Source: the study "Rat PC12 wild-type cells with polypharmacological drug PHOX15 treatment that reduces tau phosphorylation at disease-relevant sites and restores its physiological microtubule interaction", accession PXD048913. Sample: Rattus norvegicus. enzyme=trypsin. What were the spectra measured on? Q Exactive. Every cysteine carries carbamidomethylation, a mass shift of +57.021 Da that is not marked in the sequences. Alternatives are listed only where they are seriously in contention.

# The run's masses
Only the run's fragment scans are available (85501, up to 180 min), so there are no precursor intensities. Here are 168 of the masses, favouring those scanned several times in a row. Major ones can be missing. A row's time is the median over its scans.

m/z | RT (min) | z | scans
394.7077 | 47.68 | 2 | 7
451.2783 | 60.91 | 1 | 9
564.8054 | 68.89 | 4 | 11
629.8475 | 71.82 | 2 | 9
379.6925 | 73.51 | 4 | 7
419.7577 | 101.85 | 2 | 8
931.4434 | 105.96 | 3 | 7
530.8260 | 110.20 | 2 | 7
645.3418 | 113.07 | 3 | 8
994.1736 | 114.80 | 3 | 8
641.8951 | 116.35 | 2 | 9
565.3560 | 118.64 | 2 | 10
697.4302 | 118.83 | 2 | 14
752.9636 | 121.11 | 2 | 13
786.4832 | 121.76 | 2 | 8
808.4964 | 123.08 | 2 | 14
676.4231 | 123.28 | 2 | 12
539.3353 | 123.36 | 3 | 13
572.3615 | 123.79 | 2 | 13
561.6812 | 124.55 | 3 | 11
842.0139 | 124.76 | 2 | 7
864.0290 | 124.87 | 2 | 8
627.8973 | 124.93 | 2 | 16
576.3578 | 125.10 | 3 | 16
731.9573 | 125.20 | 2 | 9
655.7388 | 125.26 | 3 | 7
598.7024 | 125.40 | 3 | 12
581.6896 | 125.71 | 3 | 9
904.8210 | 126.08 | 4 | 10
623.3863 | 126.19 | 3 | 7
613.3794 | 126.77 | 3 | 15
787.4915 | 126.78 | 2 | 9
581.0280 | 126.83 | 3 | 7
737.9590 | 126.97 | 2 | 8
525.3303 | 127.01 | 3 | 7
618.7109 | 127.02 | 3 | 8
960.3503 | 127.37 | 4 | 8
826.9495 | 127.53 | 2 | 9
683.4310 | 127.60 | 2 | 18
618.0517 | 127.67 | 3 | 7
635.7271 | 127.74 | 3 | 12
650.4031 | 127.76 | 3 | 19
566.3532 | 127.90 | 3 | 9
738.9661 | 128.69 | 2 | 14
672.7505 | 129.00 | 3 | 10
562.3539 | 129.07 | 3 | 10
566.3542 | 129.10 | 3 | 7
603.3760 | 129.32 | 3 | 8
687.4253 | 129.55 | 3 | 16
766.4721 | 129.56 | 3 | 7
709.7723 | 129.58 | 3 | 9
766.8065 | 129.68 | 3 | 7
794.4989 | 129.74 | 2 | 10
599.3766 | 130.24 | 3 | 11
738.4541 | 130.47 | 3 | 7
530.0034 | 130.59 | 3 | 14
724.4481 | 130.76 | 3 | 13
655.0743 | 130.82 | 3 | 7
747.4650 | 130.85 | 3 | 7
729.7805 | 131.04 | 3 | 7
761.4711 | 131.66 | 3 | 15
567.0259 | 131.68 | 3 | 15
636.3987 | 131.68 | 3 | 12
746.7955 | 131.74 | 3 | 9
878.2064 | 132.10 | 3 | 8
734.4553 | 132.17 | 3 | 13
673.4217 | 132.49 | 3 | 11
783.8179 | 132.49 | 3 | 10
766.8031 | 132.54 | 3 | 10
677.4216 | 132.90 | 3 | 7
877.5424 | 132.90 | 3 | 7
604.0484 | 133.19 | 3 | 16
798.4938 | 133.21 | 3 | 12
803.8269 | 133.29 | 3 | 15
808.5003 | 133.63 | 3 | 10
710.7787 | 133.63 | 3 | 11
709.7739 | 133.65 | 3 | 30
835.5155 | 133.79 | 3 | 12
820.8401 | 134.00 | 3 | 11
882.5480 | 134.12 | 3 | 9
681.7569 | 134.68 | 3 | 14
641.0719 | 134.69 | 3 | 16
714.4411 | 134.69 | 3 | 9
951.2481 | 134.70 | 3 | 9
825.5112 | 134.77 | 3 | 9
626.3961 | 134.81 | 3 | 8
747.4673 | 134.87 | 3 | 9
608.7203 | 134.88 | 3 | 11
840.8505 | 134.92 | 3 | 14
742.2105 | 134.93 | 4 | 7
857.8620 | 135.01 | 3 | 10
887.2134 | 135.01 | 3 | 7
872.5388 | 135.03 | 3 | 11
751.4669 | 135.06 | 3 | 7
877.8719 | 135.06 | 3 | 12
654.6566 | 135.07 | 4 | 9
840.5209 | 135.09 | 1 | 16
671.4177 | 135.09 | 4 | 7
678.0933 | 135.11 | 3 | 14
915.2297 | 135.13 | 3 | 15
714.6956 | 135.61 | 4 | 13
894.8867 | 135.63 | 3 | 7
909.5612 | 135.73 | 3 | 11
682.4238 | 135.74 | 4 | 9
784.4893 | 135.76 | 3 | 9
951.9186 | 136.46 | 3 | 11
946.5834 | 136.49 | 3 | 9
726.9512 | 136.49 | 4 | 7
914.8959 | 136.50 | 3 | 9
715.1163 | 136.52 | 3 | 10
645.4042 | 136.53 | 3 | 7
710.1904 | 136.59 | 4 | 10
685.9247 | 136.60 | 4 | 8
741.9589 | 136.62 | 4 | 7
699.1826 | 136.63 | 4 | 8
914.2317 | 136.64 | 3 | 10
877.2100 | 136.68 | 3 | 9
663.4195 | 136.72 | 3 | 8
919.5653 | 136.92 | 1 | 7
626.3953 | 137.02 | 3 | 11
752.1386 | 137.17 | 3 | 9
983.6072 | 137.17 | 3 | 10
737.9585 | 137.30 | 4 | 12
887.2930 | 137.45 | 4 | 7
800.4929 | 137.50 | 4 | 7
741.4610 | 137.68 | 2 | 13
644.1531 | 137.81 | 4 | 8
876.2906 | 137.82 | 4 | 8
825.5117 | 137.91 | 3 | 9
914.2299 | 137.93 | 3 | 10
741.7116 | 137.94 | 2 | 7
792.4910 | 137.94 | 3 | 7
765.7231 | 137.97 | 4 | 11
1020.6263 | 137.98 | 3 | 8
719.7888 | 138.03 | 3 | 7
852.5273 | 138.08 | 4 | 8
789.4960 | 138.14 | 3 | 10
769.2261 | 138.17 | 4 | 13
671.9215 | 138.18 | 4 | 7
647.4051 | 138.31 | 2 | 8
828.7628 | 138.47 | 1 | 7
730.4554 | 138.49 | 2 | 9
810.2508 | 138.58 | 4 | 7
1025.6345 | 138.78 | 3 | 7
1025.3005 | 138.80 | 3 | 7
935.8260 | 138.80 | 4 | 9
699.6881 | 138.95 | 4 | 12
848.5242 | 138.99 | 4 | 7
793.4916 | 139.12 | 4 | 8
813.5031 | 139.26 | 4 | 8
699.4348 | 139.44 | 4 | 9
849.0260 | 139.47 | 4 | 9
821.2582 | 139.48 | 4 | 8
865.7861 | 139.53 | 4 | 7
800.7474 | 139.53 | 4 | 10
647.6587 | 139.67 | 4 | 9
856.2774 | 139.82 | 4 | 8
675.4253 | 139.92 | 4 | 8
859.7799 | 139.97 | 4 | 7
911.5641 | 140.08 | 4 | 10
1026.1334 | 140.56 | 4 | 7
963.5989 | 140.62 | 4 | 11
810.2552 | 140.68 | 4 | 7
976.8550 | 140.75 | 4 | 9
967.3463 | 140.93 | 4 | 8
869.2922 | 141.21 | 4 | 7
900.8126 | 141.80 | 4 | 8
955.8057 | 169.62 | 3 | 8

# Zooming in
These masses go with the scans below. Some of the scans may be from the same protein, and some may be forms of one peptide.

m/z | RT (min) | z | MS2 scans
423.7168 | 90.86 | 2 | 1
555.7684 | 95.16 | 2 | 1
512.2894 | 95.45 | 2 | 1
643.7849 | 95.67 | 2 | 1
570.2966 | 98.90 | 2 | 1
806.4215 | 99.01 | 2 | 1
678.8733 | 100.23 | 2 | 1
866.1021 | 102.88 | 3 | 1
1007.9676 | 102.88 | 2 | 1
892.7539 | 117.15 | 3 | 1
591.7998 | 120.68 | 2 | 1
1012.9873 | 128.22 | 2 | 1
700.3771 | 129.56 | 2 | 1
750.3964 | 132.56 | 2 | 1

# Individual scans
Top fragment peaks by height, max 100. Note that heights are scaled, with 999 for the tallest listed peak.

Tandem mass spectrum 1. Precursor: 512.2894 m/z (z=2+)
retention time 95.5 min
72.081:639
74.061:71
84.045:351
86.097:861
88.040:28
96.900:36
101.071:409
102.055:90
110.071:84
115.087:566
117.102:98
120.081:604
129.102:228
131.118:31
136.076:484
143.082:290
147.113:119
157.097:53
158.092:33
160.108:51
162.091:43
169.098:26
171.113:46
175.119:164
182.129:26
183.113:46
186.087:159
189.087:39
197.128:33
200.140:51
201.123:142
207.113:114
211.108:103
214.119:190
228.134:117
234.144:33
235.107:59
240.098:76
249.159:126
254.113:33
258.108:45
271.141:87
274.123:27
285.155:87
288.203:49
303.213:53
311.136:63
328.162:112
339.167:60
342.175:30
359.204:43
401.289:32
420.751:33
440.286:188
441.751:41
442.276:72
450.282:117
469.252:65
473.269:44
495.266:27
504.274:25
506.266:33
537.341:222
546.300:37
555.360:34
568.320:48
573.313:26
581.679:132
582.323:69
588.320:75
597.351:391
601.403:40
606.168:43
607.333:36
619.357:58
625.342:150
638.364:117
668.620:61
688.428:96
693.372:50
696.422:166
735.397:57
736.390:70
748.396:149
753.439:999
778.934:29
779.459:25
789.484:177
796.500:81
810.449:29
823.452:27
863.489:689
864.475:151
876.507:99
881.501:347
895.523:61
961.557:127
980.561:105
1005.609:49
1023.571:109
Assignments: imm. V (72.081) | imm. Q-NH3 (84.045) | imm. Q (101.071) | a1 (115.087) | imm. F (120.081) | y1-H2O (129.102) | b1 (143.082) | y1 (147.113) | b2-NH3 (254.113) | b2 (271.141) | int QGV (285.155) | y2 (303.213) | b3-NH3 (311.136) | b3 (328.162) | y3 (450.282) | y4 (597.351) | y5 (696.422) | y6 (753.439) | y7-NH3 (864.475) | y7 (881.501) | parent (1023.571)
Assignment: (carb)-VQGVFFRK
Confidence: probable

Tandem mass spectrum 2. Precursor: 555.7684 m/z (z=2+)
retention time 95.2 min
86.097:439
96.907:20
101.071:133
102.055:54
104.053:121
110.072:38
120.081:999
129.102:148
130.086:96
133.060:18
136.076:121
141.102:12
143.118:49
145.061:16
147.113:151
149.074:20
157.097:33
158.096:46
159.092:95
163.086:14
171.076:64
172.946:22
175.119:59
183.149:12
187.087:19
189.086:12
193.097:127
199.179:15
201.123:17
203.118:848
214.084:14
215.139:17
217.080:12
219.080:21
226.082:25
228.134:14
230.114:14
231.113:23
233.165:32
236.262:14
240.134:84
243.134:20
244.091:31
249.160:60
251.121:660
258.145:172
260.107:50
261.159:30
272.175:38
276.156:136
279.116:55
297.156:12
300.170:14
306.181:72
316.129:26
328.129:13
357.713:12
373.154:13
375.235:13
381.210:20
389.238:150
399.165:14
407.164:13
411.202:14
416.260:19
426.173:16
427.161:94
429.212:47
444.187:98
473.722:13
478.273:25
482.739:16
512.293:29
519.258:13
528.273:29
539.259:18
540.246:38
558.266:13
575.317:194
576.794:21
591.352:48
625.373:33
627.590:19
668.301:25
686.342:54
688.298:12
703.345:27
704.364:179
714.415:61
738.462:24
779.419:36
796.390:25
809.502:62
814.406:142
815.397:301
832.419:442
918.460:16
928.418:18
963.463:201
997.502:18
Assignments: imm. L/I (86.097) | imm. Q (101.071) | imm. E (102.055) | imm. M (104.053) | imm. F (120.081) | y1-H2O (129.102) | y1-NH3 (130.086) | y1 (147.113) | imm. W (159.092) | int LE-CO (215.139) | int LE (243.134) | a2 (251.121) | y2-H2O (258.145) | int MQ (260.107) | int WL-CO (272.175) | y2 (276.156) | b2 (279.116) | int WL (300.170) | int EW (316.129) | y3 (389.238) | int EWL-H2O (411.202) | int EWL (429.212) | int QEW (444.187) | y7-NH3^2+ (473.722) | y4 (575.317) | y5-H2O (686.342) | y5 (704.364) | y6-H2O (814.406) | y6-NH3 (815.397) | y6 (832.419) | y7 (963.463)
Assignment: FMQEWLEK
Confidence: confident

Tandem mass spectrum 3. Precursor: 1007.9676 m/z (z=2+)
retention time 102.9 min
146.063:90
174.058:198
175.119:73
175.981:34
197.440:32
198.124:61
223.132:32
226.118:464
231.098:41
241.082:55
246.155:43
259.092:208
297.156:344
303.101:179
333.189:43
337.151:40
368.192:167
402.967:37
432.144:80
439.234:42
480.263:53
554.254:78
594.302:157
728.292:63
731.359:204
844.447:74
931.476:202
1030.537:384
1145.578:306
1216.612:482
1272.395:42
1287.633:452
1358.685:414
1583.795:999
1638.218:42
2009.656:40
Assignments: a1 (146.063) | b1 (174.058) | y1 (175.119) | int PQ-CO (198.124) | int PQ (226.118) | int EE-CO (231.098) | int EE-H2O (241.082) | y2 (246.155) | int EE (259.092) | int PQA (297.156) | b2 (303.101) | y3 (333.189) | int PQAA (368.192) | b3 (432.144) | int PQAAA (439.234) | y4 (480.263) | int PQAAAD (554.254) | y5 (594.302) | b6 (728.292) | y6 (731.359) | y7 (844.447) | y8 (931.476) | y9 (1030.537) | y10 (1145.578) | y11 (1216.612) | y12 (1287.633) | y13 (1358.685) | y15 (1583.795)
Assignment: (ac)-MEEPQAAADVSLHNFSAR
Confidence: confident

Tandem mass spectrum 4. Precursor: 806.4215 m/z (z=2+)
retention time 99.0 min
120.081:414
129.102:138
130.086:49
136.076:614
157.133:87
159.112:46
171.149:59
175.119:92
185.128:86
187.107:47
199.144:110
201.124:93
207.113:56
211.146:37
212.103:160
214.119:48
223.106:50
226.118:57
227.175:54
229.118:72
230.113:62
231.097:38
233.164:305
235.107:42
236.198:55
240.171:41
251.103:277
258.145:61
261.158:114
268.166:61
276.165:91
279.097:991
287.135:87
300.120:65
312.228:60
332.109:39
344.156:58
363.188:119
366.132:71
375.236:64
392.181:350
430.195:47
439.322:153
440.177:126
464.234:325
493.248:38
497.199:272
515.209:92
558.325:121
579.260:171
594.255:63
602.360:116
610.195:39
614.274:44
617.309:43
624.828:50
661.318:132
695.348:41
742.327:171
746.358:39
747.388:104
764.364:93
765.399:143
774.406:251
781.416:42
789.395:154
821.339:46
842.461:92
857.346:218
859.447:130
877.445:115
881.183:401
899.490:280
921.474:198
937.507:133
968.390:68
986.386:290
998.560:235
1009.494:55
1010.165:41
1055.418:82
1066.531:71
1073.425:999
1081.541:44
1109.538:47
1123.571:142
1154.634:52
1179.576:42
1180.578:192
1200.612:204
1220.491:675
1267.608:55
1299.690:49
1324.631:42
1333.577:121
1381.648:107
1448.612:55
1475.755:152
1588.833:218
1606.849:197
Assignments: y1-H2O (129.102) | y1-NH3 (130.086) | b3 (300.120) | b5-H2O (440.177) | b6-H2O (497.199) | b6 (515.209) | y6 (558.325) | b7 (614.274) | b8-H2O (695.348) | y10 (842.461) | y11 (899.490) | y12 (998.560) | y14 (1154.634)
Assignment: (ac)-AADGTGVVGGGAVGGPLSK
Confidence: probable
Likely interfering peptide: YDLFSEDYDTSEK/2 at m/z 806.34, with b2 (279.097) | y3 (363.188) | b3 (392.181) | y4 (464.234) | y5 (579.260) | y6 (742.327) | y7 (857.346) | y8 (986.386) | y9 (1073.425) | y10 (1220.491) | y11 (1333.577)

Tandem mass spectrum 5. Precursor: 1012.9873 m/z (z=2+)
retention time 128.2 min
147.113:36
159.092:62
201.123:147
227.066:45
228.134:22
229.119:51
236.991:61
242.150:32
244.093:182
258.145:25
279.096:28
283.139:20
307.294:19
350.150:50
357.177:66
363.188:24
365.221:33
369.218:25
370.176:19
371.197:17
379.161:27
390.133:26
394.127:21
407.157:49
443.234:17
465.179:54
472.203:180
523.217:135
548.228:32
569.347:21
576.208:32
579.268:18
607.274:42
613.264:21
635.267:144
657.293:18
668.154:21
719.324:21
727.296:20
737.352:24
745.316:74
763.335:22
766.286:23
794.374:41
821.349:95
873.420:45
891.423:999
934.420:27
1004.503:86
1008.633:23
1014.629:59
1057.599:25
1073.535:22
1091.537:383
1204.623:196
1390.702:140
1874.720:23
Assignments: y1 (147.113) | imm. W (159.092) | a2 (201.123) | b2 (229.119) | int IQ (242.150) | int QD (244.093) | y2-H2O (258.145) | int DY (279.096) | int YW (350.150) | b3 (357.177) | y3 (363.188) | int QDY (407.157) | int DYW (465.179) | b4 (472.203) | y4 (523.217) | a5 (607.274) | b5 (635.267) | y6 (737.352) | y7 (794.374) | b6 (821.349) | y8-H2O (873.420) | y8 (891.423) | b7 (934.420) | y9 (1004.503) | y10-H2O (1073.535) | y10 (1091.537) | y11 (1204.623) | y12 (1390.702)
Assignment: DIQDYWISLPGTLCSEK
Confidence: confident

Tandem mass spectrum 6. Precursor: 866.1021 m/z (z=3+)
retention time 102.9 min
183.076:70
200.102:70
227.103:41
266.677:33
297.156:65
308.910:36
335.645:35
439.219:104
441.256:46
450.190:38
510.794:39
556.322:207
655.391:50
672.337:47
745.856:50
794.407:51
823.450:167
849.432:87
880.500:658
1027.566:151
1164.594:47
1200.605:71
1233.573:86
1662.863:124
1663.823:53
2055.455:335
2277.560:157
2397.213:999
Assignments: b2-NH3 (183.076) | b2 (200.102) | int PE (227.103) | b3 (297.156) | y6 (556.322) | y7 (655.391) | y9 (880.500) | y10 (1027.566) | y17 (1662.863) | y23 (2397.213)
Assignment: AQPPEYTFPSVSGAHFPQVPGGAVR
Confidence: probable

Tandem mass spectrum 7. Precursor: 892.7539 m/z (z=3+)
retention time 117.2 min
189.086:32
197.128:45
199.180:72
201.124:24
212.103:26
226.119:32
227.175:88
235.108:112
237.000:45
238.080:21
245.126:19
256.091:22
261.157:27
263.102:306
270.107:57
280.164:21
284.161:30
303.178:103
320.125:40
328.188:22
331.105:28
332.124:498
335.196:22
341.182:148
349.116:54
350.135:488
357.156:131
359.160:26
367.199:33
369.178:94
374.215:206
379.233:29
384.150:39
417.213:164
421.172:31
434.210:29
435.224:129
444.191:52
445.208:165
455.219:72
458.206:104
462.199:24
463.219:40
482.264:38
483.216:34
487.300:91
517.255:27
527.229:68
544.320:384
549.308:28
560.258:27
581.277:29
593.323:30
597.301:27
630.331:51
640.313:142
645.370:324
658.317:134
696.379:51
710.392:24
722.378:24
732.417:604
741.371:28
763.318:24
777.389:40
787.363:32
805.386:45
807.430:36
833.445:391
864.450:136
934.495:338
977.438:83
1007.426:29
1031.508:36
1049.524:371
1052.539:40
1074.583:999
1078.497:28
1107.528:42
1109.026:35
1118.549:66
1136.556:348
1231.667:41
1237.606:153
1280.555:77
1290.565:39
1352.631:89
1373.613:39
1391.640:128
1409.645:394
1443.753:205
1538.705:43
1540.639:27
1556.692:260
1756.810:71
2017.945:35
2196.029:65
Assignments: int TS (189.086) | int PV (197.128) | int SI (201.124) | a2 (235.108) | b2 (263.102) | y2 (303.178) | int FGD (320.125) | int CTS-H2O (331.105) | b3-H2O (332.124) | int CTS (349.116) | b3 (350.135) | y3 (374.215) | int FGDT (421.172) | a4 (435.224) | b4-H2O (445.208) | int PVCT (458.206) | int CTSL (462.199) | b4 (463.219) | y4 (487.300) | y5 (544.320) | y6 (645.370) | y23^3+ (805.386) | y8 (833.445) | y9 (934.495) | y10-H2O (1031.508) | y10 (1049.524) | y21^2+ (1107.528) | y11-H2O (1118.549) | y11 (1136.556) | y12 (1237.606) | y13 (1352.631) | y14-H2O (1391.640) | y14 (1409.645) | y15-H2O (1538.705) | y21-H2O (2196.029)
Assignment: FDSIPVCTSLFGDTSDTTSTGLAQR
Confidence: confident
Likely interfering peptide: ILNPDGVPLGPLDFSTK/2 at m/z 891.99, with b2 (227.175) | y4 (482.264) | y7 (807.430) | y8 (864.450) | y10 (1074.583)

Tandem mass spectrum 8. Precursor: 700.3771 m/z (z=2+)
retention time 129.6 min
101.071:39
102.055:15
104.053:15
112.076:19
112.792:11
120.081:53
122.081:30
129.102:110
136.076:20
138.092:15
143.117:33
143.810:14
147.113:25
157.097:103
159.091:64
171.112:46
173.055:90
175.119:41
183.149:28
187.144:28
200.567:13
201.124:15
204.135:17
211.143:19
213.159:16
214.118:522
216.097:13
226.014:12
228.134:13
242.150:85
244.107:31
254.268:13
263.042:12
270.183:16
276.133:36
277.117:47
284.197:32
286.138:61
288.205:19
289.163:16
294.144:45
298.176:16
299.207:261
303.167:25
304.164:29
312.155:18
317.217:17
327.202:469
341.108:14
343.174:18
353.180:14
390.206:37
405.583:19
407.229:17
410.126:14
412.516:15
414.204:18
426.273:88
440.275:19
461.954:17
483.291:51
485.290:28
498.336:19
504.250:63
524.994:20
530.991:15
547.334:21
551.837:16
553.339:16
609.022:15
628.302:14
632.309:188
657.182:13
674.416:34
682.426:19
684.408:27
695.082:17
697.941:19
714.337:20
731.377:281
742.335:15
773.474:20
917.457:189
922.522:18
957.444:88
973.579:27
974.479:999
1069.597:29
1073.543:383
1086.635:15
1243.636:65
Assignments: imm. Q (101.071) | a1 (129.102) | int GL-CO (143.117) | b1 (157.097) | imm. W (159.091) | int GL (171.112) | y1 (175.119) | int LV (213.159) | b2 (214.118) | int NT (216.097) | int VQ (228.134) | int GW (244.107) | int GLV (270.183) | y2 (289.163) | a3 (299.207) | b3 (327.202) | int VGW (343.174) | y3 (390.206) | b4 (426.273) | b5 (483.291) | y4 (504.250) | y5 (632.309) | y6 (731.377) | y7 (917.457) | y8-NH3 (957.444) | y8 (974.479) | y9 (1073.543) | y11 (1243.636)
Assignment: (carb)-LGLVGWVQNTNR
Confidence: probable

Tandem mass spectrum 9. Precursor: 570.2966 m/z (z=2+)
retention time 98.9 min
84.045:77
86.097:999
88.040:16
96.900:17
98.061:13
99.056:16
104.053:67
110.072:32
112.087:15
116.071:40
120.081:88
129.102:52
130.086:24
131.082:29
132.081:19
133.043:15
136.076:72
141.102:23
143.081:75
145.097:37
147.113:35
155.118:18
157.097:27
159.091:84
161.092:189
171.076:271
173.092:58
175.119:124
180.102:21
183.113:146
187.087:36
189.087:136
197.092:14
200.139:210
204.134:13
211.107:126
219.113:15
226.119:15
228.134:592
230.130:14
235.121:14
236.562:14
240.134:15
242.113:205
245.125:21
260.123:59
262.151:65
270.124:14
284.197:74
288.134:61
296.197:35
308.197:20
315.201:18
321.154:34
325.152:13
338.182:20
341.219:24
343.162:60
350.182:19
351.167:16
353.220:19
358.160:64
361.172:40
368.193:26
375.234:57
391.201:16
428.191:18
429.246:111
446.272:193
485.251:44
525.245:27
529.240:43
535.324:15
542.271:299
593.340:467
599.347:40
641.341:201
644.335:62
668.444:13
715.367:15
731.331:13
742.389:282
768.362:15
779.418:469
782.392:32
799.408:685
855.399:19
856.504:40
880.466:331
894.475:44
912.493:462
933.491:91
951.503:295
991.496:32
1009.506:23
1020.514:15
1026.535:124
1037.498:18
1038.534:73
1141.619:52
Assignments: imm. L/I (86.097) | imm. R-NH3 (112.087) | imm. F (120.081) | int AT-CO (145.097) | imm. W (159.091) | a2 (161.092) | b2-H2O (171.076) | int AT (173.092) | y1 (175.119) | b2 (189.087) | int FA (219.113) | b3-H2O (242.113) | y2-NH3 (245.125) | b3 (260.123) | y2 (262.151) | int TW-H2O (270.124) | int TW (288.134) | b4-H2O (343.162) | b4 (361.172) | y3 (375.234) | y4-NH3 (429.246) | y4 (446.272) | b5-H2O (529.240) | y5 (593.340) | y6 (779.418) | y7 (880.466) | y8-H2O (933.491) | y8 (951.503) | y9 (1038.534)
Assignment: TSATWFALSR
Confidence: confident
Likely interfering peptide: LNLGTVGFYR/2 at m/z 570.32, with b2 (228.134) | y2 (338.182) | b3 (341.219) | y3 (485.251) | y4 (542.271) | y5 (641.341) | y6 (742.389) | y7 (799.408) | y8 (912.493) | y9 (1026.535)

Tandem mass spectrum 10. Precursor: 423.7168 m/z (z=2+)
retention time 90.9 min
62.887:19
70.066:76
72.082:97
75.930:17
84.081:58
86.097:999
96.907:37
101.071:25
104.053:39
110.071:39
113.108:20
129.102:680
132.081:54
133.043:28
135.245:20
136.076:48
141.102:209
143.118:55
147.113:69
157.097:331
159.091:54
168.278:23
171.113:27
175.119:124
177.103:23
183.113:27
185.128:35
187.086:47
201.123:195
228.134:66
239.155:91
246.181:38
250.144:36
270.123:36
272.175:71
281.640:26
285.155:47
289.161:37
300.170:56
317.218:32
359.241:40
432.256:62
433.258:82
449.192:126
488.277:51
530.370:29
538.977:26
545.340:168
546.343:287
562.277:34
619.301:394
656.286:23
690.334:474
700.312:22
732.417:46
Assignments: imm. L/I (86.097) | a1 (129.102) | imm. C(cam) (133.043) | int GL-CO (143.118) | b1 (157.097) | int GL (171.113) | y1 (175.119) | b2 (228.134) | y4^2+ (281.640) | b3 (285.155) | y2 (289.161) | y3 (449.192) | y4 (562.277) | y5 (619.301) | y6 (690.334)
Assignment: (carb)-IAGLCNR
Confidence: probable

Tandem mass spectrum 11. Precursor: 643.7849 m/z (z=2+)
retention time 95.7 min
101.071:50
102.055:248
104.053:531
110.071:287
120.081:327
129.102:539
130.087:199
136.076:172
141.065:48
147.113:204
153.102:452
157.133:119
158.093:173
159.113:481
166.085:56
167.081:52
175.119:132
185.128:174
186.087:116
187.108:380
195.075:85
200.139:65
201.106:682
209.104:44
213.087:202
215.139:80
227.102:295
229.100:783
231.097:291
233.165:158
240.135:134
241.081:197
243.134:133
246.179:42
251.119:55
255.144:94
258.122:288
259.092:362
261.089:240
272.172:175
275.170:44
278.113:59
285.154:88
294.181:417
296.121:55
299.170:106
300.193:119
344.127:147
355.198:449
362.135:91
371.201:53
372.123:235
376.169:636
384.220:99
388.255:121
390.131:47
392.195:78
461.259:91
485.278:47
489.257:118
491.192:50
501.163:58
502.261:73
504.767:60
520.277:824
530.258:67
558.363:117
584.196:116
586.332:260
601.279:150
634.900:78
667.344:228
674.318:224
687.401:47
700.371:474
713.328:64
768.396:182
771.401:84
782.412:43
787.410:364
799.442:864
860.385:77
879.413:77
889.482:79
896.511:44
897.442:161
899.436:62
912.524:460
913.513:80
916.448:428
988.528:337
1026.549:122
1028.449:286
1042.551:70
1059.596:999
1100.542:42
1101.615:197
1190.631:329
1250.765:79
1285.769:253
Assignments: a1 (102.055) | imm. M (104.053) | imm. F (120.081) | y1 (166.085) | a2 (231.097) | b2-H2O (241.081) | b2 (259.092) | y2 (294.181) | int PEK (355.198) | a3 (362.135) | b3-H2O (372.123) | b3 (390.131) | b4-H2O (501.163) | y4-H2O (502.261) | y4 (520.277) | y5 (667.344) | y6 (768.396) | y7-H2O (879.413) | y7 (897.442)
Assignment: EEMETFPEKF
Confidence: confident
Likely interfering peptide: PMFIVNTNVPR/2 at m/z 644.35, with y1 (175.119) | b2 (229.100) | y2 (272.172) | b3 (376.169) | y5 (586.332) | y6 (700.371) | y7 (799.442) | y8 (912.524) | y9 (1059.596) | y10 (1190.631)

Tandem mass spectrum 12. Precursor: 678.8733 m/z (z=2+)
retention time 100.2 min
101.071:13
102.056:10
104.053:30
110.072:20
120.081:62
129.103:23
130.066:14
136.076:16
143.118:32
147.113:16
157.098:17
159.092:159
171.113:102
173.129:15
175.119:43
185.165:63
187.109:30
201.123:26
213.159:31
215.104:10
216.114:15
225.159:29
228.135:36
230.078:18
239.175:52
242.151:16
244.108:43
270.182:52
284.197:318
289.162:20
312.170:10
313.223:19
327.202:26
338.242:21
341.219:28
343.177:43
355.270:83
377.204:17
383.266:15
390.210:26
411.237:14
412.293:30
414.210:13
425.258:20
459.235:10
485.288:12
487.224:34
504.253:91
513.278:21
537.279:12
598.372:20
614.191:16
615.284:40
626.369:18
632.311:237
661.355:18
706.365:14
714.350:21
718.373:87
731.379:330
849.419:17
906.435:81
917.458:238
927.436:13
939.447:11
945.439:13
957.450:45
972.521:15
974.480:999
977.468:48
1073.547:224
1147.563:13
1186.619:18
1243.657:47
Against scan 8, this peptide measures about 43.01 Da lighter. Shared peaks include that scan's y3, y4, y5, y6, y7, y8, y9 and y11. Shifted by that mass: scan 8's b2 to 171.113, b3 to 284.197, b4 to 383.266.
Assignments: imm. Q (101.071) | int VG-CO (129.103) | a2 (143.118) | int VG (157.098) | imm. W (159.092) | b2 (171.113) | y1 (175.119) | int LV-CO (185.165) | int LV (213.159) | int GW-CO (216.114) | int VQ (228.135) | int GW (244.108) | int GLV (270.182) | b3 (284.197) | y2 (289.162) | int GLVG (327.202) | int VGW (343.177) | a4 (355.270) | b4 (383.266) | y3 (390.210) | y7^2+ (459.235) | y4-NH3 (487.224) | y4 (504.253) | y9^2+ (537.279) | a6 (598.372) | y5-NH3 (615.284) | b6 (626.369) | y5 (632.311) | y6-NH3 (714.350) | y6 (731.379) | y7 (917.458) | y8-NH3 (957.450) | y8 (974.480) | y9 (1073.547) | y11 (1243.657)
Assignment: LGLVGWVQNTNR
Confidence: confident
Likely interfering peptide: SVWGGSVGSAGLAGMGGVQTEK/3 at m/z 679.00, with y1 (147.113) | b2 (187.109) | y3 (377.204) | y6 (661.355) | y7 (718.373) | y8 (849.419) | y9 (906.435) | b11 (945.439) | y10 (977.468)

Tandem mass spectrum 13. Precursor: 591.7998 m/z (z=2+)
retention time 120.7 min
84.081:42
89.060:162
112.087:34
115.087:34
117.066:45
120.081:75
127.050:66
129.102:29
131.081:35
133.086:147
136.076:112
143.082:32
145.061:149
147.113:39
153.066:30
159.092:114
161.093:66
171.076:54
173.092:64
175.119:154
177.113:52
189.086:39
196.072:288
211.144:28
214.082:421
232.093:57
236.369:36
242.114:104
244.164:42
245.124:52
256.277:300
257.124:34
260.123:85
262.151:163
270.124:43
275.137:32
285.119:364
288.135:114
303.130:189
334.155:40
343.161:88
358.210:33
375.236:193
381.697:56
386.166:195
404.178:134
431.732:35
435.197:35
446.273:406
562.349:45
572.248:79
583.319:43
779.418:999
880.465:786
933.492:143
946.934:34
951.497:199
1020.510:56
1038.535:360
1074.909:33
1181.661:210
Compared with scan 9, this peptide measures about 43.01 Da heavier. Shared peaks include that scan's y1, y2, y3, y4, y6, y7, y8 and y9. Moved by the same mass: that scan's b2 to 232.093, b3 to 303.130, b4 to 404.178.
Assignments: imm. R-NH3 (112.087) | a1 (117.066) | imm. F (120.081) | b1 (145.061) | imm. W (159.092) | int AT (173.092) | y1 (175.119) | b2-H2O (214.082) | b2 (232.093) | int SAT-H2O (242.114) | y2-NH3 (245.124) | int SAT (260.123) | y2 (262.151) | int TW-H2O (270.124) | a3 (275.137) | b3-H2O (285.119) | int TW (288.135) | b3 (303.130) | int WF (334.155) | y3-NH3 (358.210) | y3 (375.236) | y6-NH3^2+ (381.697) | b4-H2O (386.166) | b4 (404.178) | y7-H2O^2+ (431.732) | y4 (446.273) | b5-H2O (572.248) | y6 (779.418) | y7 (880.465) | y8-H2O (933.492) | y8 (951.497) | y9 (1038.535)
Assignment: (carb)-TSATWFALSR
Confidence: probable

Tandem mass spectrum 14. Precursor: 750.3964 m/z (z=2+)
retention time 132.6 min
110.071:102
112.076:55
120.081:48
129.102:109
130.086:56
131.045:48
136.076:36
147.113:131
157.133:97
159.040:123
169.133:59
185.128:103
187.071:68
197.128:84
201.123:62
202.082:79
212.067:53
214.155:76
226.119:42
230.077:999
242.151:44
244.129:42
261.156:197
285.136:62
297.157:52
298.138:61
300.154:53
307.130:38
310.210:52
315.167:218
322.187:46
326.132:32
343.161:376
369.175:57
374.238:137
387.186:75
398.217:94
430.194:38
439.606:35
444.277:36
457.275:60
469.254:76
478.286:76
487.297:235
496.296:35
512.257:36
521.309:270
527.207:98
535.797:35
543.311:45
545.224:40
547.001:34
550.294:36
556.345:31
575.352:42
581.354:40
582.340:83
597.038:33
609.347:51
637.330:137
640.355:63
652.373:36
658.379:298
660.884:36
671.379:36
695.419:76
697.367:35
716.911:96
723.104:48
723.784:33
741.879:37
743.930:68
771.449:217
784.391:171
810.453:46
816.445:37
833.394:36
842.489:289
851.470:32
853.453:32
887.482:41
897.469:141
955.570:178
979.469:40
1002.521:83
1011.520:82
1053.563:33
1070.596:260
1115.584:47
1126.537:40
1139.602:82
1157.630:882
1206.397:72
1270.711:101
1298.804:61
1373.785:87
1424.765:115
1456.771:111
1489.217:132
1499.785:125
Assignments: imm. H (110.071) | imm. F (120.081) | y1-H2O (129.102) | y1-NH3 (130.086) | a1 (131.045) | y1 (147.113) | int AL-CO (157.133) | b1 (159.040) | int AL (185.128) | int LS (201.123) | a2 (202.082) | b2-H2O (212.067) | b2 (230.077) | y2-NH3 (244.129) | y2 (261.156) | int HF (285.136) | int DLA (300.154) | a3 (315.167) | int ALH (322.187) | b3 (343.161) | y3 (374.238) | int ALSD (387.186) | int LHF (398.217) | b4 (430.194) | int ALHF (469.254) | y8^2+ (478.286) | int HFLN (512.257) | y4 (521.309) | b5-H2O (527.207) | y9^2+ (535.797) | b5 (545.224) | y12^2+ (671.379) | parent-NH3^2+ (741.879) | y6 (771.449) | y7 (842.489) | y8 (955.570) | b9 (979.469) | y9-NH3 (1053.563) | y9 (1070.596) | b10 (1126.537) | y10 (1157.630) | y11 (1270.711) | parent (1499.785)
Assignment: (carb)-DALSDLALHFLNK
Confidence: probable

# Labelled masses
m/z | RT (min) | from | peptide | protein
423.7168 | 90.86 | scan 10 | (carb)-IAGLCNR | Atp1a1 (or a close relative)
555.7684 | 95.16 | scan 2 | FMQEWLEK | Acyp1
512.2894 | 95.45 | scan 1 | (carb)-VQGVFFRK | Acyp1
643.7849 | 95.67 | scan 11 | EEMETFPEKF | Psmg4
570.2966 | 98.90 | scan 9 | TSATWFALSR | Atp1a1
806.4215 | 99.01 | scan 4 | (ac)-AADGTGVVGGGAVGGPLSK | Chkb
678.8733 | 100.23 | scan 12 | LGLVGWVQNTNR | Acyp1
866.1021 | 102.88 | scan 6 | AQPPEYTFPSVSGAHFPQVPGGAVR | Pi4k2a
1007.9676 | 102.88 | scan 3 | (ac)-MEEPQAAADVSLHNFSAR | Psmg4
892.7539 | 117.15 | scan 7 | FDSIPVCTSLFGDTSDTTSTGLAQR | Psmg4
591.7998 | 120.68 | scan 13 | (carb)-TSATWFALSR | Atp1a1
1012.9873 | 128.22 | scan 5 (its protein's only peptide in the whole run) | DIQDYWISLPGTLCSEK | Gpc1 (rests on one peptide)
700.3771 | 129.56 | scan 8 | (carb)-LGLVGWVQNTNR | Acyp1
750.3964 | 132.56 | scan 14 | (carb)-DALSDLALHFLNK | Cct4

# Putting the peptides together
- Scans 1, 2, 8 and 12: 3 peptides of acylphosphatase (Acyp1, A0A0G2K899). These scans cover residues 133-140, 149-160 and 176-183 of its 214 residues.
- Scans 3, 7 and 11: 3 peptides of Psmg4 protein (Psmg4, B2RZB8). These scans cover residues 1-18, 56-80 and 112-121 of its 121 residues.
- Scans 9, 10 and 13: 2 peptides of Sodium/potassium-transporting ATPase subunit alpha-1 (Atp1a1, P06685). These scans cover residues 414-430 of its 1023 residues. 1 of the peptides could also come from a close relative.